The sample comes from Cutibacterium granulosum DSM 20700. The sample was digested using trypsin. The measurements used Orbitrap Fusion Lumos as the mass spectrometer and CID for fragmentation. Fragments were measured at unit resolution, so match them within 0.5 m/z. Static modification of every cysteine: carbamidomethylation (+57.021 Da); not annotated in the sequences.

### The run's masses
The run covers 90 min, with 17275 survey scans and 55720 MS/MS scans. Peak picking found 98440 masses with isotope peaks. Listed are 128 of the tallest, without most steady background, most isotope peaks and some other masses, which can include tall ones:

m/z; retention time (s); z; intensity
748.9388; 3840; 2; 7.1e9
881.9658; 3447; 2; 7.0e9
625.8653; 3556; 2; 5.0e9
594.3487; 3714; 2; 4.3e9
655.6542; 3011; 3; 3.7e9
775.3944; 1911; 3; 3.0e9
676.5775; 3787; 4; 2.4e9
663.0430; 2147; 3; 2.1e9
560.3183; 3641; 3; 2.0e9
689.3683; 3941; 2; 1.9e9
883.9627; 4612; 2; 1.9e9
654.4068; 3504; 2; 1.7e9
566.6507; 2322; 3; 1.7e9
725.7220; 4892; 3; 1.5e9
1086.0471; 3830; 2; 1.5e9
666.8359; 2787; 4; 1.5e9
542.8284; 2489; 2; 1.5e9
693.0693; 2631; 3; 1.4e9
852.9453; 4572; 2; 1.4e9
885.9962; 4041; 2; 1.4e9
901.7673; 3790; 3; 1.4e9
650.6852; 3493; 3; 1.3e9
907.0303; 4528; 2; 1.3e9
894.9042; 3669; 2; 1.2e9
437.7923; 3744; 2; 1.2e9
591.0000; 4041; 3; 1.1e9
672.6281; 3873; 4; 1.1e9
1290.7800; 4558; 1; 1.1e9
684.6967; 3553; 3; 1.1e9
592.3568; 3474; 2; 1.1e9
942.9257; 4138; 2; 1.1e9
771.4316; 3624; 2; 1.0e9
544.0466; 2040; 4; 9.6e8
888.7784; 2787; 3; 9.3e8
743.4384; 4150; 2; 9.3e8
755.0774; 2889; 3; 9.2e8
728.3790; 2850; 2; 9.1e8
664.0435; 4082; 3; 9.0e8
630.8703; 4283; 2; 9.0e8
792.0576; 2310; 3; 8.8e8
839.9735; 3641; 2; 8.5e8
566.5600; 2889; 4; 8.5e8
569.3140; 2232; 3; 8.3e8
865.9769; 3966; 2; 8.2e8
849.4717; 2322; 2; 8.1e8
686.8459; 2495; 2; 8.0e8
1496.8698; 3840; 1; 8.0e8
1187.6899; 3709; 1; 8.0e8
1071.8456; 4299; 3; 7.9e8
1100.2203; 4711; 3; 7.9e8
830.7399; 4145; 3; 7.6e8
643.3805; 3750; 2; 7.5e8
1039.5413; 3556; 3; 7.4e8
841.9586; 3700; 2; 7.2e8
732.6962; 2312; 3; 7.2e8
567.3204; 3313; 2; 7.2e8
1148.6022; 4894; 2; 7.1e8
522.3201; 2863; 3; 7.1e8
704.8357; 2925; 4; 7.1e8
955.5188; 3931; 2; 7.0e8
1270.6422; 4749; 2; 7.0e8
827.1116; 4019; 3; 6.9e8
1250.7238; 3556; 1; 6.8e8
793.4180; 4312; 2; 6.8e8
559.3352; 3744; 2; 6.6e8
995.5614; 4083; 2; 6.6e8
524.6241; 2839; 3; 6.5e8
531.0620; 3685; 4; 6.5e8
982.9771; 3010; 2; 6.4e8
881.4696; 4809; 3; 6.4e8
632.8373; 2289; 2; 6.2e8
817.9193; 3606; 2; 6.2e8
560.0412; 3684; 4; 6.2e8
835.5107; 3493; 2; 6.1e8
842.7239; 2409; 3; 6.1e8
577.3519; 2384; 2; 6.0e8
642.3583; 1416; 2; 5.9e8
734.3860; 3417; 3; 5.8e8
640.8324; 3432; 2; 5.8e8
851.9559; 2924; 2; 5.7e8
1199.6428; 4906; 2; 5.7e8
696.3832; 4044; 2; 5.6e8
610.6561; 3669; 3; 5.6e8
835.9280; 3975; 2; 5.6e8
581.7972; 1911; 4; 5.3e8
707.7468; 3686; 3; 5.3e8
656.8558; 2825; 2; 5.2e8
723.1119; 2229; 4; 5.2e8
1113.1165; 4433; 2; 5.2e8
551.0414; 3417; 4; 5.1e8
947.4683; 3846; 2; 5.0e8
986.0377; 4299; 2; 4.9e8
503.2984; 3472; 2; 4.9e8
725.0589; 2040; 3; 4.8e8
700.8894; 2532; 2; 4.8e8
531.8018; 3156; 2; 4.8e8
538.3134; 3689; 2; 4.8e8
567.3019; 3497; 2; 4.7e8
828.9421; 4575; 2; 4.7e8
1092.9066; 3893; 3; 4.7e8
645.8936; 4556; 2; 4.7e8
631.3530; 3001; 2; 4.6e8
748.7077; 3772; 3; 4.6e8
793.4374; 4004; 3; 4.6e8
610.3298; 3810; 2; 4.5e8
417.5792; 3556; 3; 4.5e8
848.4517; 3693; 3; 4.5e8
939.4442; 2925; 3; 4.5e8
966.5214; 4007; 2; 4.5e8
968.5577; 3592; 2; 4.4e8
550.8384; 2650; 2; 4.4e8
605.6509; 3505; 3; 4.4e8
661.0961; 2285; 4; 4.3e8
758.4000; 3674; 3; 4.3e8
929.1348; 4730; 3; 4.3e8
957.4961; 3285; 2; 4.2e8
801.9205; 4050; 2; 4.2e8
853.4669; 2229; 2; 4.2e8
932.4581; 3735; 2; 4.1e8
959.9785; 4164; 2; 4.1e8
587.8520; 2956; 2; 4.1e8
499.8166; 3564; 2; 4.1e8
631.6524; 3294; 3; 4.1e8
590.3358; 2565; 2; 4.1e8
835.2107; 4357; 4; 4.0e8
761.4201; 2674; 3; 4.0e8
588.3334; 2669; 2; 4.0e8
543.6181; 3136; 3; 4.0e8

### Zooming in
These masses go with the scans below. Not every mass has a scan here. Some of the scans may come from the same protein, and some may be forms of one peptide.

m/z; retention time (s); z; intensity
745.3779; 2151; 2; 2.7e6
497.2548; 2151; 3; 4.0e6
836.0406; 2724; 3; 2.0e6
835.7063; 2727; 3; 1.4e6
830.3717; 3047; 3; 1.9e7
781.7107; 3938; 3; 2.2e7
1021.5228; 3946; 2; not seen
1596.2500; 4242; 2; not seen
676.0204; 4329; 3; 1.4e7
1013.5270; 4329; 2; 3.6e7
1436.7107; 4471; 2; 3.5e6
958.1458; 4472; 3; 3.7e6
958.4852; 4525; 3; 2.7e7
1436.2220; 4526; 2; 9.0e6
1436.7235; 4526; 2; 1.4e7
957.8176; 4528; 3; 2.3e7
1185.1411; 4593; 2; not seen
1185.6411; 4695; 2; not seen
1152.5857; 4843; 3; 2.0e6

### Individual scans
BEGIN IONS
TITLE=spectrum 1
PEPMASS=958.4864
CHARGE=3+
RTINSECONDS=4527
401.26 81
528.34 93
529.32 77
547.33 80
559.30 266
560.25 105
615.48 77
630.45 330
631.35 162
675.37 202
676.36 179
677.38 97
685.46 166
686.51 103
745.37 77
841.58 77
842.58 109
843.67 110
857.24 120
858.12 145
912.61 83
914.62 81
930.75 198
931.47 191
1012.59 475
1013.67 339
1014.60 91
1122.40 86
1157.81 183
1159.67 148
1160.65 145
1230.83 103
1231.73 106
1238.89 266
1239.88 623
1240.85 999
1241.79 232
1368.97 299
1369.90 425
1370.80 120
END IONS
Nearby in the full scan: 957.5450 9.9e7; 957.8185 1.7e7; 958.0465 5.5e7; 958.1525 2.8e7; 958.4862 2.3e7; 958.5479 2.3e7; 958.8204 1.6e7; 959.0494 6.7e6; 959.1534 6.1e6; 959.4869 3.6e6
Fragment annotation: 559.30 (y5), 630.45 (y6 +A), 745.37 (y7 +D), 1012.59 (y10 +GPL), 1159.67 (y11 +F), 1230.83 (y12 +A), 857.24 (b17^2), 930.75 (b18^2 +F), 841.58 (y8-17), 1369.90 (y27-18^2), 560.25 (y5 13C), 631.35 (y6 13C)
Peptide: DIMAMGARPIGVMNALAFGPLDAPDTAR at M+2
Estimated confidence: 0.80
Other possibilities: DIMAMGARPIGVMN(deam)ALAFGPLDAPDTAR at M+1 (0.05)

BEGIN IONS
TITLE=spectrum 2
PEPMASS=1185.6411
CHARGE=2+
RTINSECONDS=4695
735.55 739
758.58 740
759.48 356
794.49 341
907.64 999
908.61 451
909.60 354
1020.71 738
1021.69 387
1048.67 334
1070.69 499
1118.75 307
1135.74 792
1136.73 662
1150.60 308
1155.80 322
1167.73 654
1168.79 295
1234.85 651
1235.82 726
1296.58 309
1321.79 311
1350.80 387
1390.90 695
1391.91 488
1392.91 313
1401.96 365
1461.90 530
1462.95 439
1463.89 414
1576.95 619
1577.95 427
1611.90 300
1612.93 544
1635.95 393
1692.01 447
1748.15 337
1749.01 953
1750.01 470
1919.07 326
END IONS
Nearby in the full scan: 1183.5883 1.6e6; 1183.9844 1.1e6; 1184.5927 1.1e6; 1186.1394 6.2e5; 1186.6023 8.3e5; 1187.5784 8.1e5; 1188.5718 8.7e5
Fragment annotation: 735.55 (y7), 907.64 (y9 +GN(deam)), 1020.71 (y10 +I), 1135.74 (y11 +D), 1234.85 (y12 +V), 1390.90 (y14 +GV), 1461.90 (y15 +A), 1576.95 (y16 +N(deam)), 1692.01 (y17 +D), 1749.01 (y18 +G), 1919.07 (y20 +GI), 794.49 (b9), 1235.82 (b14), 1350.80 (b15 +D), 1635.95 (b18 +IGN(deam)), 1118.75 (b13-18), 908.61 (y9 13C), 1021.69 (y10 13C), 1391.91 (y14 13C), 1462.95 (y15 13C), 1577.95 (y16 13C), 1750.01 (y18 13C)
Peptide: GPLLAGIGDN(deam)AGVVDIGN(deam)GLAVTFK
Estimated confidence: 0.90

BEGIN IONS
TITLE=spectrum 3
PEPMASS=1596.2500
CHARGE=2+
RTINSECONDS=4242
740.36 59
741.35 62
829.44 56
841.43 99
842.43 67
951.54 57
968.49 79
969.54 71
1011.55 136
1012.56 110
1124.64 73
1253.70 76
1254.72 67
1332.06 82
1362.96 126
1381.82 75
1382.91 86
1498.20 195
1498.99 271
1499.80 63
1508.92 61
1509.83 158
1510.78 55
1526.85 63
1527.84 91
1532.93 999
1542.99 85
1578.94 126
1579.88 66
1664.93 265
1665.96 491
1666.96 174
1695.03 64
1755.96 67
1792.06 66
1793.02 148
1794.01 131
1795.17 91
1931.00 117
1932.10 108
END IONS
Fragment annotation: 740.36 (y6), 841.43 (y7 +T), 1011.55 (y9 +GL), 1124.64 (y10 +L), 1253.70 (y11 +E), 1381.82 (y12 +Q), 1664.93 (y14 +PW), 1793.02 (y15 +Q), 1526.85 (b15), 968.49 (b10-18), 1508.92 (b15-18), 1509.83 (b15-17), 842.43 (y7 13C), 1012.56 (y9 13C), 1254.72 (y11 13C), 1510.78 (b15-17 13C), 1794.01 (y15 13C)
Peptide: VDTVDNAVATPDEAQPWQELGLTGDEYTR at M+1
Estimated confidence: 0.85
Other possibilities: something else (0.15)

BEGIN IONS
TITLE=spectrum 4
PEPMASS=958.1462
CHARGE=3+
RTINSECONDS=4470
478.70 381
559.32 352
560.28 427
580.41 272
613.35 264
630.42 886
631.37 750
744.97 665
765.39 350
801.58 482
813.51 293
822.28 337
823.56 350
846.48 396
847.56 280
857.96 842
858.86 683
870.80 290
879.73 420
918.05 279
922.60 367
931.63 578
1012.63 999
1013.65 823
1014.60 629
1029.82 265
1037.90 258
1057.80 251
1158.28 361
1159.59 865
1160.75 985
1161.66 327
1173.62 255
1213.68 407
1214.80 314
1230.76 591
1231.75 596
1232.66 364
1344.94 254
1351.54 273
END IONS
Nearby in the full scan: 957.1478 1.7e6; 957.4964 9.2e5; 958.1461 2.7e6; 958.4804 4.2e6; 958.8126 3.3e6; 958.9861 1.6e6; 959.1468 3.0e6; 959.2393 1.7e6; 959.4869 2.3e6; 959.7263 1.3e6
Fragment annotation: 559.32 (y5), 630.42 (y6 +A), 1012.63 (y10), 1159.59 (y11 +F), 580.41 (y11^2), 1230.76 (y12 +A), 1057.80 (b10), 1213.68 (b12 +GV), 1344.94 (b13 +M), 822.28 (b16^2 +NAL), 613.35 (y6-17), 1214.80 (b12 13C)
Peptide: DIMAMGAR(cit)PIGVMNALAFGPLDAPDTAR
Estimated confidence: 0.90

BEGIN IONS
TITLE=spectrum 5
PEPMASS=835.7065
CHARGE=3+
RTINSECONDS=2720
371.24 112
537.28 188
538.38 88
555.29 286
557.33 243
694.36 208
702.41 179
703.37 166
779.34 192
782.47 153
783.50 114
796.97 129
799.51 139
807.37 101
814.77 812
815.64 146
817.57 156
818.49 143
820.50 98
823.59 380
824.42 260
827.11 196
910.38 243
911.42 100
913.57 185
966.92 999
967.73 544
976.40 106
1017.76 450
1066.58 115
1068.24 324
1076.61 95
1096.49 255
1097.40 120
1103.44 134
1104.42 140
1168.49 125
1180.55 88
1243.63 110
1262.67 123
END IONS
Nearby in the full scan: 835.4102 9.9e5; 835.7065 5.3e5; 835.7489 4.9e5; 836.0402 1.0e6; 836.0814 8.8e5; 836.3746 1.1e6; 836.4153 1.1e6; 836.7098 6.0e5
Fragment annotation: 557.33 (y4), 694.36 (y5 +H), 823.59 (y6 +E), 910.38 (y7 +S), 1096.49 (y8 +W), 1243.63 (y9 +M(ox)), 796.97 (y12^2 +YSV), 782.47 (b8), 913.57 (b9 +M), 1076.61 (b10 +Y), 1262.67 (b12 +SV), 824.42 (y6 13C), 911.42 (y7 13C), 1097.40 (y8 13C)
Peptide: RPTGGELAMYSVM(ox)WSEHCSYK
Estimated confidence: 0.90

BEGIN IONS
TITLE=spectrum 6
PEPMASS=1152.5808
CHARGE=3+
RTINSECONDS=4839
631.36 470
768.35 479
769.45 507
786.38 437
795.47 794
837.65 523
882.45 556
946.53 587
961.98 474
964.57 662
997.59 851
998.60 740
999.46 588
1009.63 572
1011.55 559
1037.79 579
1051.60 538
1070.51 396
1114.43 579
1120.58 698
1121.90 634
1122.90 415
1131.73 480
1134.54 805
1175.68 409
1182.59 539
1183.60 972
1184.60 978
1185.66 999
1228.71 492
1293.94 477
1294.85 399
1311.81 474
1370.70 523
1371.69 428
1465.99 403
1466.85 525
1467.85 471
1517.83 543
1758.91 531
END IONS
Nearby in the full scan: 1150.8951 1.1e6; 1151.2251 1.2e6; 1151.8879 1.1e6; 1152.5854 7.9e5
Fragment annotation: 1070.51 (y10), 769.45 (b9), 882.45 (b10 +L), 1114.43 (b26^2 or y24^2), 1228.71 (b14 or y12)
Peptide: ASGAGNLVVLFGAATGGDGIGGASILASDSFATEGESK at M+1
Estimated confidence: 0.30
Other possibilities: something else (0.70)

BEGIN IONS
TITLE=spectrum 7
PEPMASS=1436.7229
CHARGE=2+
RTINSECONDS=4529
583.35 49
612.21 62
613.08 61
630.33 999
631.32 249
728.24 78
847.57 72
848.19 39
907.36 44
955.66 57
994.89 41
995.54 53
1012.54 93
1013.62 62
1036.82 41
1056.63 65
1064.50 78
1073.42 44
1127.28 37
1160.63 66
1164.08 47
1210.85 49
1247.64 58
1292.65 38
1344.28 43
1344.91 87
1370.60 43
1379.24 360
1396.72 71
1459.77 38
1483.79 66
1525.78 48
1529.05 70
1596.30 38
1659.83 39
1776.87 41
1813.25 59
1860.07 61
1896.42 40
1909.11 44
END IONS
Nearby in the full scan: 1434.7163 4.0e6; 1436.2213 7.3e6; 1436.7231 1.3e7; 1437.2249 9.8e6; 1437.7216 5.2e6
Fragment annotation: 630.33 (y6), 955.66 (y9 +PLD), 1012.54 (y10 +G), 1659.83 (y16), 1127.28 (y22^2), 1056.63 (b10), 1860.07 (b18), 995.54 (y10-17), 1396.72 (y14-18), 631.32 (y6 13C)
Peptide: DIMAMGARPIGVMNALAFGPLDAPDTAR at M+1
Estimated confidence: 0.90

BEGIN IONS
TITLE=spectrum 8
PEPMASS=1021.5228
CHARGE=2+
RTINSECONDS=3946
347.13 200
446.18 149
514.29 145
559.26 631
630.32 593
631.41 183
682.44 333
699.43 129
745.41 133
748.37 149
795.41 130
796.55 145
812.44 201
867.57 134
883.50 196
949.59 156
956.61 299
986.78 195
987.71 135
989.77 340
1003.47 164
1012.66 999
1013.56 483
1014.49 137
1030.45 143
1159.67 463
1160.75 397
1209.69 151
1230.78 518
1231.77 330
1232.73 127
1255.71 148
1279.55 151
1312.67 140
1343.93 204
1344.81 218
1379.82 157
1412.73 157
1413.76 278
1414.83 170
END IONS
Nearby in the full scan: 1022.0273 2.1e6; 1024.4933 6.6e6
Compared with scan 4, the neutral mass is about 830.39 Da lighter. The peaks in common include scan 4's y5, y6, y11 and y12. Shifted by that mass: scan 4's b13 to 514.29 (b5 here).
Fragment annotation: 347.13 (y3 +TAR), 559.26 (y5 +PD), 630.32 (y6 +A), 745.41 (y7 +D), 1159.67 (y11), 1230.78 (y12 +A), 1343.93 (y13 +L), 514.29 (b5), 699.43 (b7 +NA), 812.44 (b8 +L), 883.50 (b9 +A), 1030.45 (b10 +F), 1412.73 (b14), 682.44 (b7-17), 795.41 (b8-17), 631.41 (y6 13C), 1160.75 (y11 13C), 1231.77 (y12 13C)
Peptide: PIGVM(ox)NALAFGPLDAPDTAR
Estimated confidence: 0.99

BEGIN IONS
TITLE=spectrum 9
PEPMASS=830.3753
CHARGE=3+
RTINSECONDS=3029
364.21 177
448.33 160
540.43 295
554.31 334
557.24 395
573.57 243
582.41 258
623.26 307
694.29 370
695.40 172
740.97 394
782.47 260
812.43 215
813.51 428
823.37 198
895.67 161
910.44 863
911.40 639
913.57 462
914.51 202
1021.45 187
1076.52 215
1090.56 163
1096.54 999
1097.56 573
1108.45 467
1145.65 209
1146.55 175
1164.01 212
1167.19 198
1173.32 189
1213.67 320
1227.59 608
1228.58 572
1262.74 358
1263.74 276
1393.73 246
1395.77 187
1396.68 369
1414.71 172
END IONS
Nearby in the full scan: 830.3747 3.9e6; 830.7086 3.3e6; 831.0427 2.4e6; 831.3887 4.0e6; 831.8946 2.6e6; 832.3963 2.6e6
Relative to scan 5, this peptide measures about 15.99 Da lighter. Recurring here: scan 5's b9, b10, b12, y4, y5, y6, y7 and y8. Shifted by that mass: scan 5's y9 to 1227.59.
Fragment annotation: 557.24 (y4), 694.29 (y5 +H), 823.37 (y6 +E), 910.44 (y7 +S), 1096.54 (y8 +W), 1227.59 (y9 +M), 1167.19 (y20^2), 782.47 (b8), 913.57 (b9 +M), 1076.52 (b10 +Y), 582.41 (b11^2 +S), 1262.74 (b12 +V), 1393.73 (b13 +M), 1090.56 (b19^2), 1145.65 (b11-18), 573.57 (b11-18^2), 695.40 (y5 13C), 911.40 (y7 13C), 914.51 (b9 13C), 1097.56 (y8 13C), 1146.55 (b11-18 13C), 1228.58 (y9 13C), 1263.74 (b12 13C)
Peptide: RPTGGELAMYSVMWSEHCSYK
Estimated confidence: 0.99

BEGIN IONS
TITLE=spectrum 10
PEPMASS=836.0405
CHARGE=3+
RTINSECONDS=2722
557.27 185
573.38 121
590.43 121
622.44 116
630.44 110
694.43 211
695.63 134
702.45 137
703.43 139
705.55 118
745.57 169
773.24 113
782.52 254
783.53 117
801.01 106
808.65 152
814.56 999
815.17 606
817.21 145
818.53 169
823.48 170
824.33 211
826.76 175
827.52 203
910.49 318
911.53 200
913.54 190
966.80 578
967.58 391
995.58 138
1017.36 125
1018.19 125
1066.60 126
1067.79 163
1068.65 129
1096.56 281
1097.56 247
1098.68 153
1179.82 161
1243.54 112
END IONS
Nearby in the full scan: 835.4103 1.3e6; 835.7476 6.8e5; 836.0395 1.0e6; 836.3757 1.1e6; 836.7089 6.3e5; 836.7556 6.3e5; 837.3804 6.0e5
Fragment annotation: 557.27 (y4), 694.43 (y5 +H), 823.48 (y6 +E), 910.49 (y7 +S), 1096.56 (y8 +W), 1243.54 (y9 +M(ox)), 622.44 (y9^2), 782.52 (b8), 913.54 (b9 +M), 705.55 (b13^2), 573.38 (b11-18^2), 783.53 (b8 13C), 911.53 (y7 13C), 1097.56 (y8 13C)
Peptide: RPTGGELAMYSVM(ox)WSEHCSYK at M+1
Estimated confidence: 0.98

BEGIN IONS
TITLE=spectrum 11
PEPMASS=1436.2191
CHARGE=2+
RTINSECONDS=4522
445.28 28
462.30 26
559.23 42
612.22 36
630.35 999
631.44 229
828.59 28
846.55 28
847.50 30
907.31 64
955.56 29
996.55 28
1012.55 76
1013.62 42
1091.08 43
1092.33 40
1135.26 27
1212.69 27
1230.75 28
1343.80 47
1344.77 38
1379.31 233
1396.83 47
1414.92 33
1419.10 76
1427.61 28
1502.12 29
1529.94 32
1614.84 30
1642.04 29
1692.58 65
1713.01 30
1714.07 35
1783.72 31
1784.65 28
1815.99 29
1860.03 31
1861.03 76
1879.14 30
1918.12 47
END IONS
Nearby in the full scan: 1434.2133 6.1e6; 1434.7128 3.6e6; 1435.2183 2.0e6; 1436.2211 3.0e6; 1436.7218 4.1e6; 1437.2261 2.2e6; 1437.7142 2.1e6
Relative to scan 4, this peptide measures about 0.99 Da lighter. Shared peaks include that scan's y5, y6, y10 and y12.
Fragment annotation: 462.30 (y4), 559.23 (y5 +P), 630.35 (y6 +A), 955.56 (y9 +PLD), 1012.55 (y10 +G), 1230.75 (y12 +AF), 1414.92 (y14 +AL), 1815.99 (y18), 846.55 (b8), 1713.01 (b17), 1860.03 (b18 +F), 445.28 (y4-17), 1396.83 (y14-18), 828.59 (b8-18), 631.44 (y6 13C), 1714.07 (b17 13C)
Peptide: DIMAMGARPIGVMNALAFGPLDAPDTAR
Estimated confidence: 0.90

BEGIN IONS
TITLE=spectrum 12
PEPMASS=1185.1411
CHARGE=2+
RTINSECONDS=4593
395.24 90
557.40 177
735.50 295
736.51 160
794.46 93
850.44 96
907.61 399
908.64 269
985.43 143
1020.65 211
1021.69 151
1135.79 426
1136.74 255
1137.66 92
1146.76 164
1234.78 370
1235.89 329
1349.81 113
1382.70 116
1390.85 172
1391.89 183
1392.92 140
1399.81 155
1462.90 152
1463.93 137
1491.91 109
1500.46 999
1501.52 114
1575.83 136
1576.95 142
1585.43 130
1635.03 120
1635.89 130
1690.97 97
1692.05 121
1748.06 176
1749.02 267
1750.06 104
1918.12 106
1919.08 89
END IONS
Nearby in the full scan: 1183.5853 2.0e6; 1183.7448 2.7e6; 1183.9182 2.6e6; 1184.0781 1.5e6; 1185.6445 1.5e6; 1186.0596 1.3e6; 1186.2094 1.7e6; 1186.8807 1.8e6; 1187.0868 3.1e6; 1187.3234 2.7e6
Compared with scan 2, this peptide measures about 1.00 Da lighter. The peaks in common include scan 2's b9, y7, y9, y10, y12 and y14.
Fragment annotation: 395.24 (y3 +TFK), 735.50 (y7), 850.44 (y8 +N(deam)), 907.61 (y9 +G), 1020.65 (y10 +I), 1234.78 (y12 +VD), 1390.85 (y14 +GV), 1575.83 (y16 +NA), 1690.97 (y17 +D), 1748.06 (y18 +G), 1918.12 (y20 +GI), 794.46 (b9), 1349.81 (b15), 1462.90 (b16 +I), 1635.03 (b18 +GN(deam)), 1692.05 (b19 +G), 1491.91 (a17), 1135.79 (y11 or b13), 736.51 (y7 13C), 1021.69 (y10 13C), 1235.89 (y12 13C), 1391.89 (y14 13C), 1463.93 (b16 13C), 1576.95 (y16 13C), 1635.89 (b18 13C), 1919.08 (y20 13C)
Peptide: GPLLAGIGDNAGVVDIGN(deam)GLAVTFK
Estimated confidence: 0.95

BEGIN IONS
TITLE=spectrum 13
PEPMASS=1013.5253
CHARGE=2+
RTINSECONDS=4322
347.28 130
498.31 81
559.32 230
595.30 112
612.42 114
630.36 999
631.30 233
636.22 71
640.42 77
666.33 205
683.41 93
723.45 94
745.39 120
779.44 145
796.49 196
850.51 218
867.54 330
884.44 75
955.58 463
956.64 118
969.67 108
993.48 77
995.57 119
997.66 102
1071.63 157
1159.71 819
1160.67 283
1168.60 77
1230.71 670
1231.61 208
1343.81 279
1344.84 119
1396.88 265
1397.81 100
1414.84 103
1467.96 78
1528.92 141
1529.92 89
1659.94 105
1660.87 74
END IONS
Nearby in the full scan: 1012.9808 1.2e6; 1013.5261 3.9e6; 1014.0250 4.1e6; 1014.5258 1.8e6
Relative to scan 8, the neutral mass is about 15.99 Da lighter. Shared peaks include that scan's y3, y5, y6, y7, y11, y12 and y13. Moved by the same mass: that scan's b5 to 498.31, b7 to 683.41, b8 to 796.49, b9 to 867.54, b14 to 1396.88.
Fragment annotation: 347.28 (y3 +TAR), 559.32 (y5 +PD), 630.36 (y6 +A), 745.39 (y7 +D), 955.58 (y9 +PL), 1159.71 (y11 +FG), 1230.71 (y12 +A), 1343.81 (y13 +L), 1414.84 (y14 +A), 1528.92 (y15 +N), 1659.94 (y16 +M), 498.31 (b5), 612.42 (b6 +N), 683.41 (b7 +A), 796.49 (b8 +L), 867.54 (b9 +A), 1071.63 (b11 +FG), 1168.60 (b12 +P), 1396.88 (b14 +LD), 1467.96 (b15 +A), 995.57 (y10-17), 595.30 (b6-17), 666.33 (b7-17), 779.44 (b8-17), 850.51 (b9-17), 997.66 (b10-17), 631.30 (y6 13C), 956.64 (y9 13C), 1160.67 (y11 13C), 1231.61 (y12 13C), 1344.84 (y13 13C), 1529.92 (y15 13C), 1660.87 (y16 13C)
Peptide: PIGVMNALAFGPLDAPDTAR
Estimated confidence: 0.99

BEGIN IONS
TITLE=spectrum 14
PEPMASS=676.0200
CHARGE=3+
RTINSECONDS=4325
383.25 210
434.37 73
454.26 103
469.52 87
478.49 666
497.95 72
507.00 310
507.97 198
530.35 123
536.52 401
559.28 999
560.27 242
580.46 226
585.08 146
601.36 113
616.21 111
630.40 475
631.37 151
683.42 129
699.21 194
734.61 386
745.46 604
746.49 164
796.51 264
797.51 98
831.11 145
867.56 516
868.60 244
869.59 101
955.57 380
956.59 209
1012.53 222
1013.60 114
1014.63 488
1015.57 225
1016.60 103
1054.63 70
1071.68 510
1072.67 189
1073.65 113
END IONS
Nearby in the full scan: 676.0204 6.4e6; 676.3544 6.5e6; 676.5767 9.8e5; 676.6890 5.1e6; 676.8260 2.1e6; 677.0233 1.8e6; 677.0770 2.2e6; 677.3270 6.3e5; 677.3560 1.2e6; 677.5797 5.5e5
Same neutral mass as scan 13, at another charge and at about the same time. The peaks in common include that scan's b7, b8, b9, b11, y5, y6, y7 and y9.
Fragment annotation: 559.28 (y5), 630.40 (y6 +A), 745.46 (y7 +D), 955.57 (y9 +PL), 478.49 (y9^2), 1012.53 (y10 +G), 507.00 (y10^2), 580.46 (y11^2 +F), 616.21 (y12^2 +A), 683.42 (b7), 796.51 (b8 +L), 867.56 (b9 +A), 434.37 (b9^2), 1014.63 (b10 +F), 1071.68 (b11 +G), 536.52 (b11^2), 585.08 (b12^2 +P), 734.61 (b15^2 +LDA), 497.95 (y10-18^2), 1054.63 (b11-17), 699.21 (b14^2 or y14-18^2), 560.27 (y5 13C), 631.37 (y6 13C), 746.49 (y7 13C), 797.51 (b8 13C), 868.60 (b9 13C), 956.59 (y9 13C), 1013.60 (y10 13C), 1015.57 (b10 13C), 1072.67 (b11 13C)
Peptide: PIGVMNALAFGPLDAPDTAR
Estimated confidence: 0.90

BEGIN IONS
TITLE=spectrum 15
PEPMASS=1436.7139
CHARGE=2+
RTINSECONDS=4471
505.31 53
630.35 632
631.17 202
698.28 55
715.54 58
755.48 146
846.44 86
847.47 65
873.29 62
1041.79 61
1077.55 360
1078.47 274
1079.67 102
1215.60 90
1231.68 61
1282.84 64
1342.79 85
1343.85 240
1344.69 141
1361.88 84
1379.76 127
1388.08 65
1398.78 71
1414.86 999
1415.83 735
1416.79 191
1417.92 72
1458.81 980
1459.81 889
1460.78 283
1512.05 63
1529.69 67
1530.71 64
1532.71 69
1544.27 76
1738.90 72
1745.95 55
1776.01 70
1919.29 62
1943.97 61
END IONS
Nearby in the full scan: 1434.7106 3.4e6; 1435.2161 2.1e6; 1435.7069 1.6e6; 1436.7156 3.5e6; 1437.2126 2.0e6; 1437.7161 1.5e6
Fragment annotation: 630.35 (y6), 1414.86 (y14), 846.44 (b8), 1458.81 (b14), 1343.85 (y13 or b13), 631.17 (y6 13C), 1415.83 (y14 13C), 1459.81 (b14 13C)
Peptide: DIMAMGARPIGVMN(deam)ALAFGPLDAPDTAR
Estimated confidence: 0.45
Other possibilities: something else (0.55)

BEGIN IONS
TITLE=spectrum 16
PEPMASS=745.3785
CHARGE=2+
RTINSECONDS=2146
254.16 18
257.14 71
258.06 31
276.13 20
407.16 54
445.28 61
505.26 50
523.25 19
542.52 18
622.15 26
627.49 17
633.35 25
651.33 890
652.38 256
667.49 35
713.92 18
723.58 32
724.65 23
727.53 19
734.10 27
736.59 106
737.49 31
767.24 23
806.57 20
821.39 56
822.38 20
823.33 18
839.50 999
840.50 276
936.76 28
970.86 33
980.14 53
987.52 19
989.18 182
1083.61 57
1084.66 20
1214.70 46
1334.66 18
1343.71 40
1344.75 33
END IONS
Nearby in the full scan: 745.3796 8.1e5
Fragment annotation: 276.13 (y2 +EK), 407.16 (y3 +M), 651.33 (y5 +PF), 667.49 (b6), 839.50 (b8 +GD), 1083.61 (b10 +PF), 1214.70 (b11 +M), 1343.71 (b12 +E), 633.35 (y5-18), 821.39 (b8-18), 736.59 (parent-18^2), 652.38 (y5 13C), 840.50 (b8 13C), 1084.66 (b10 13C), 1344.75 (b12 13C)
Peptide: RPSVQVGDPFMEK
Estimated confidence: 0.99

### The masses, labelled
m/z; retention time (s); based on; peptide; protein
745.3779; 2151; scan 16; RPSVQVGDPFMEK; purL
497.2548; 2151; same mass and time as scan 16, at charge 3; RPSVQVGDPFMEK; purL
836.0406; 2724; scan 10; RPTGGELAMYSVM(ox)WSEHCSYK at M+1; purL
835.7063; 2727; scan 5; RPTGGELAMYSVM(ox)WSEHCSYK; purL
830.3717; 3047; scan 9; RPTGGELAMYSVMWSEHCSYK; purL
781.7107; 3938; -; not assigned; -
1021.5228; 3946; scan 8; PIGVM(ox)NALAFGPLDAPDTAR; purL
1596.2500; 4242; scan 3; VDTVDNAVATPDEAQPWQELGLTGDEYTR at M+1; purL
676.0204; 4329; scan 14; PIGVMNALAFGPLDAPDTAR; purL
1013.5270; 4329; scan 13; PIGVMNALAFGPLDAPDTAR; purL
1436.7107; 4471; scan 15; DIMAMGARPIGVMN(deam)ALAFGPLDAPDTAR (only a guess); purL, if the peptide is right
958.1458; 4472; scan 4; DIMAMGAR(cit)PIGVMNALAFGPLDAPDTAR; purL
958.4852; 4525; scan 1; DIMAMGARPIGVMNALAFGPLDAPDTAR at M+2 (uncertain); purL
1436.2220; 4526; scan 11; DIMAMGARPIGVMNALAFGPLDAPDTAR; purL
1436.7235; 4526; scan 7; DIMAMGARPIGVMNALAFGPLDAPDTAR at M+1; purL
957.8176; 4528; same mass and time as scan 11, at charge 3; DIMAMGARPIGVMNALAFGPLDAPDTAR; purL
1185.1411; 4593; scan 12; GPLLAGIGDNAGVVDIGN(deam)GLAVTFK; purL
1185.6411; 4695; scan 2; GPLLAGIGDN(deam)AGVVDIGN(deam)GLAVTFK; purL
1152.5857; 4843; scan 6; ASGAGNLVVLFGAATGGDGIGGASILASDSFATEGESK at M+1 (only a guess); purL, if the peptide is right

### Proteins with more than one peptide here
- Scans 1, 2, 3, 4, 5, 7, 8, 9, 10, 11, 12, 13, 14 and 16: 6 peptides of Phosphoribosylformylglycinamidine synthase subunit PurL (purL, A0A9X5R4J5). These scans cover residues 2-30, 38-58, 77-101, 127-154 and 247-259 of its 751 residues. Scans 6 and 15 may belong here too.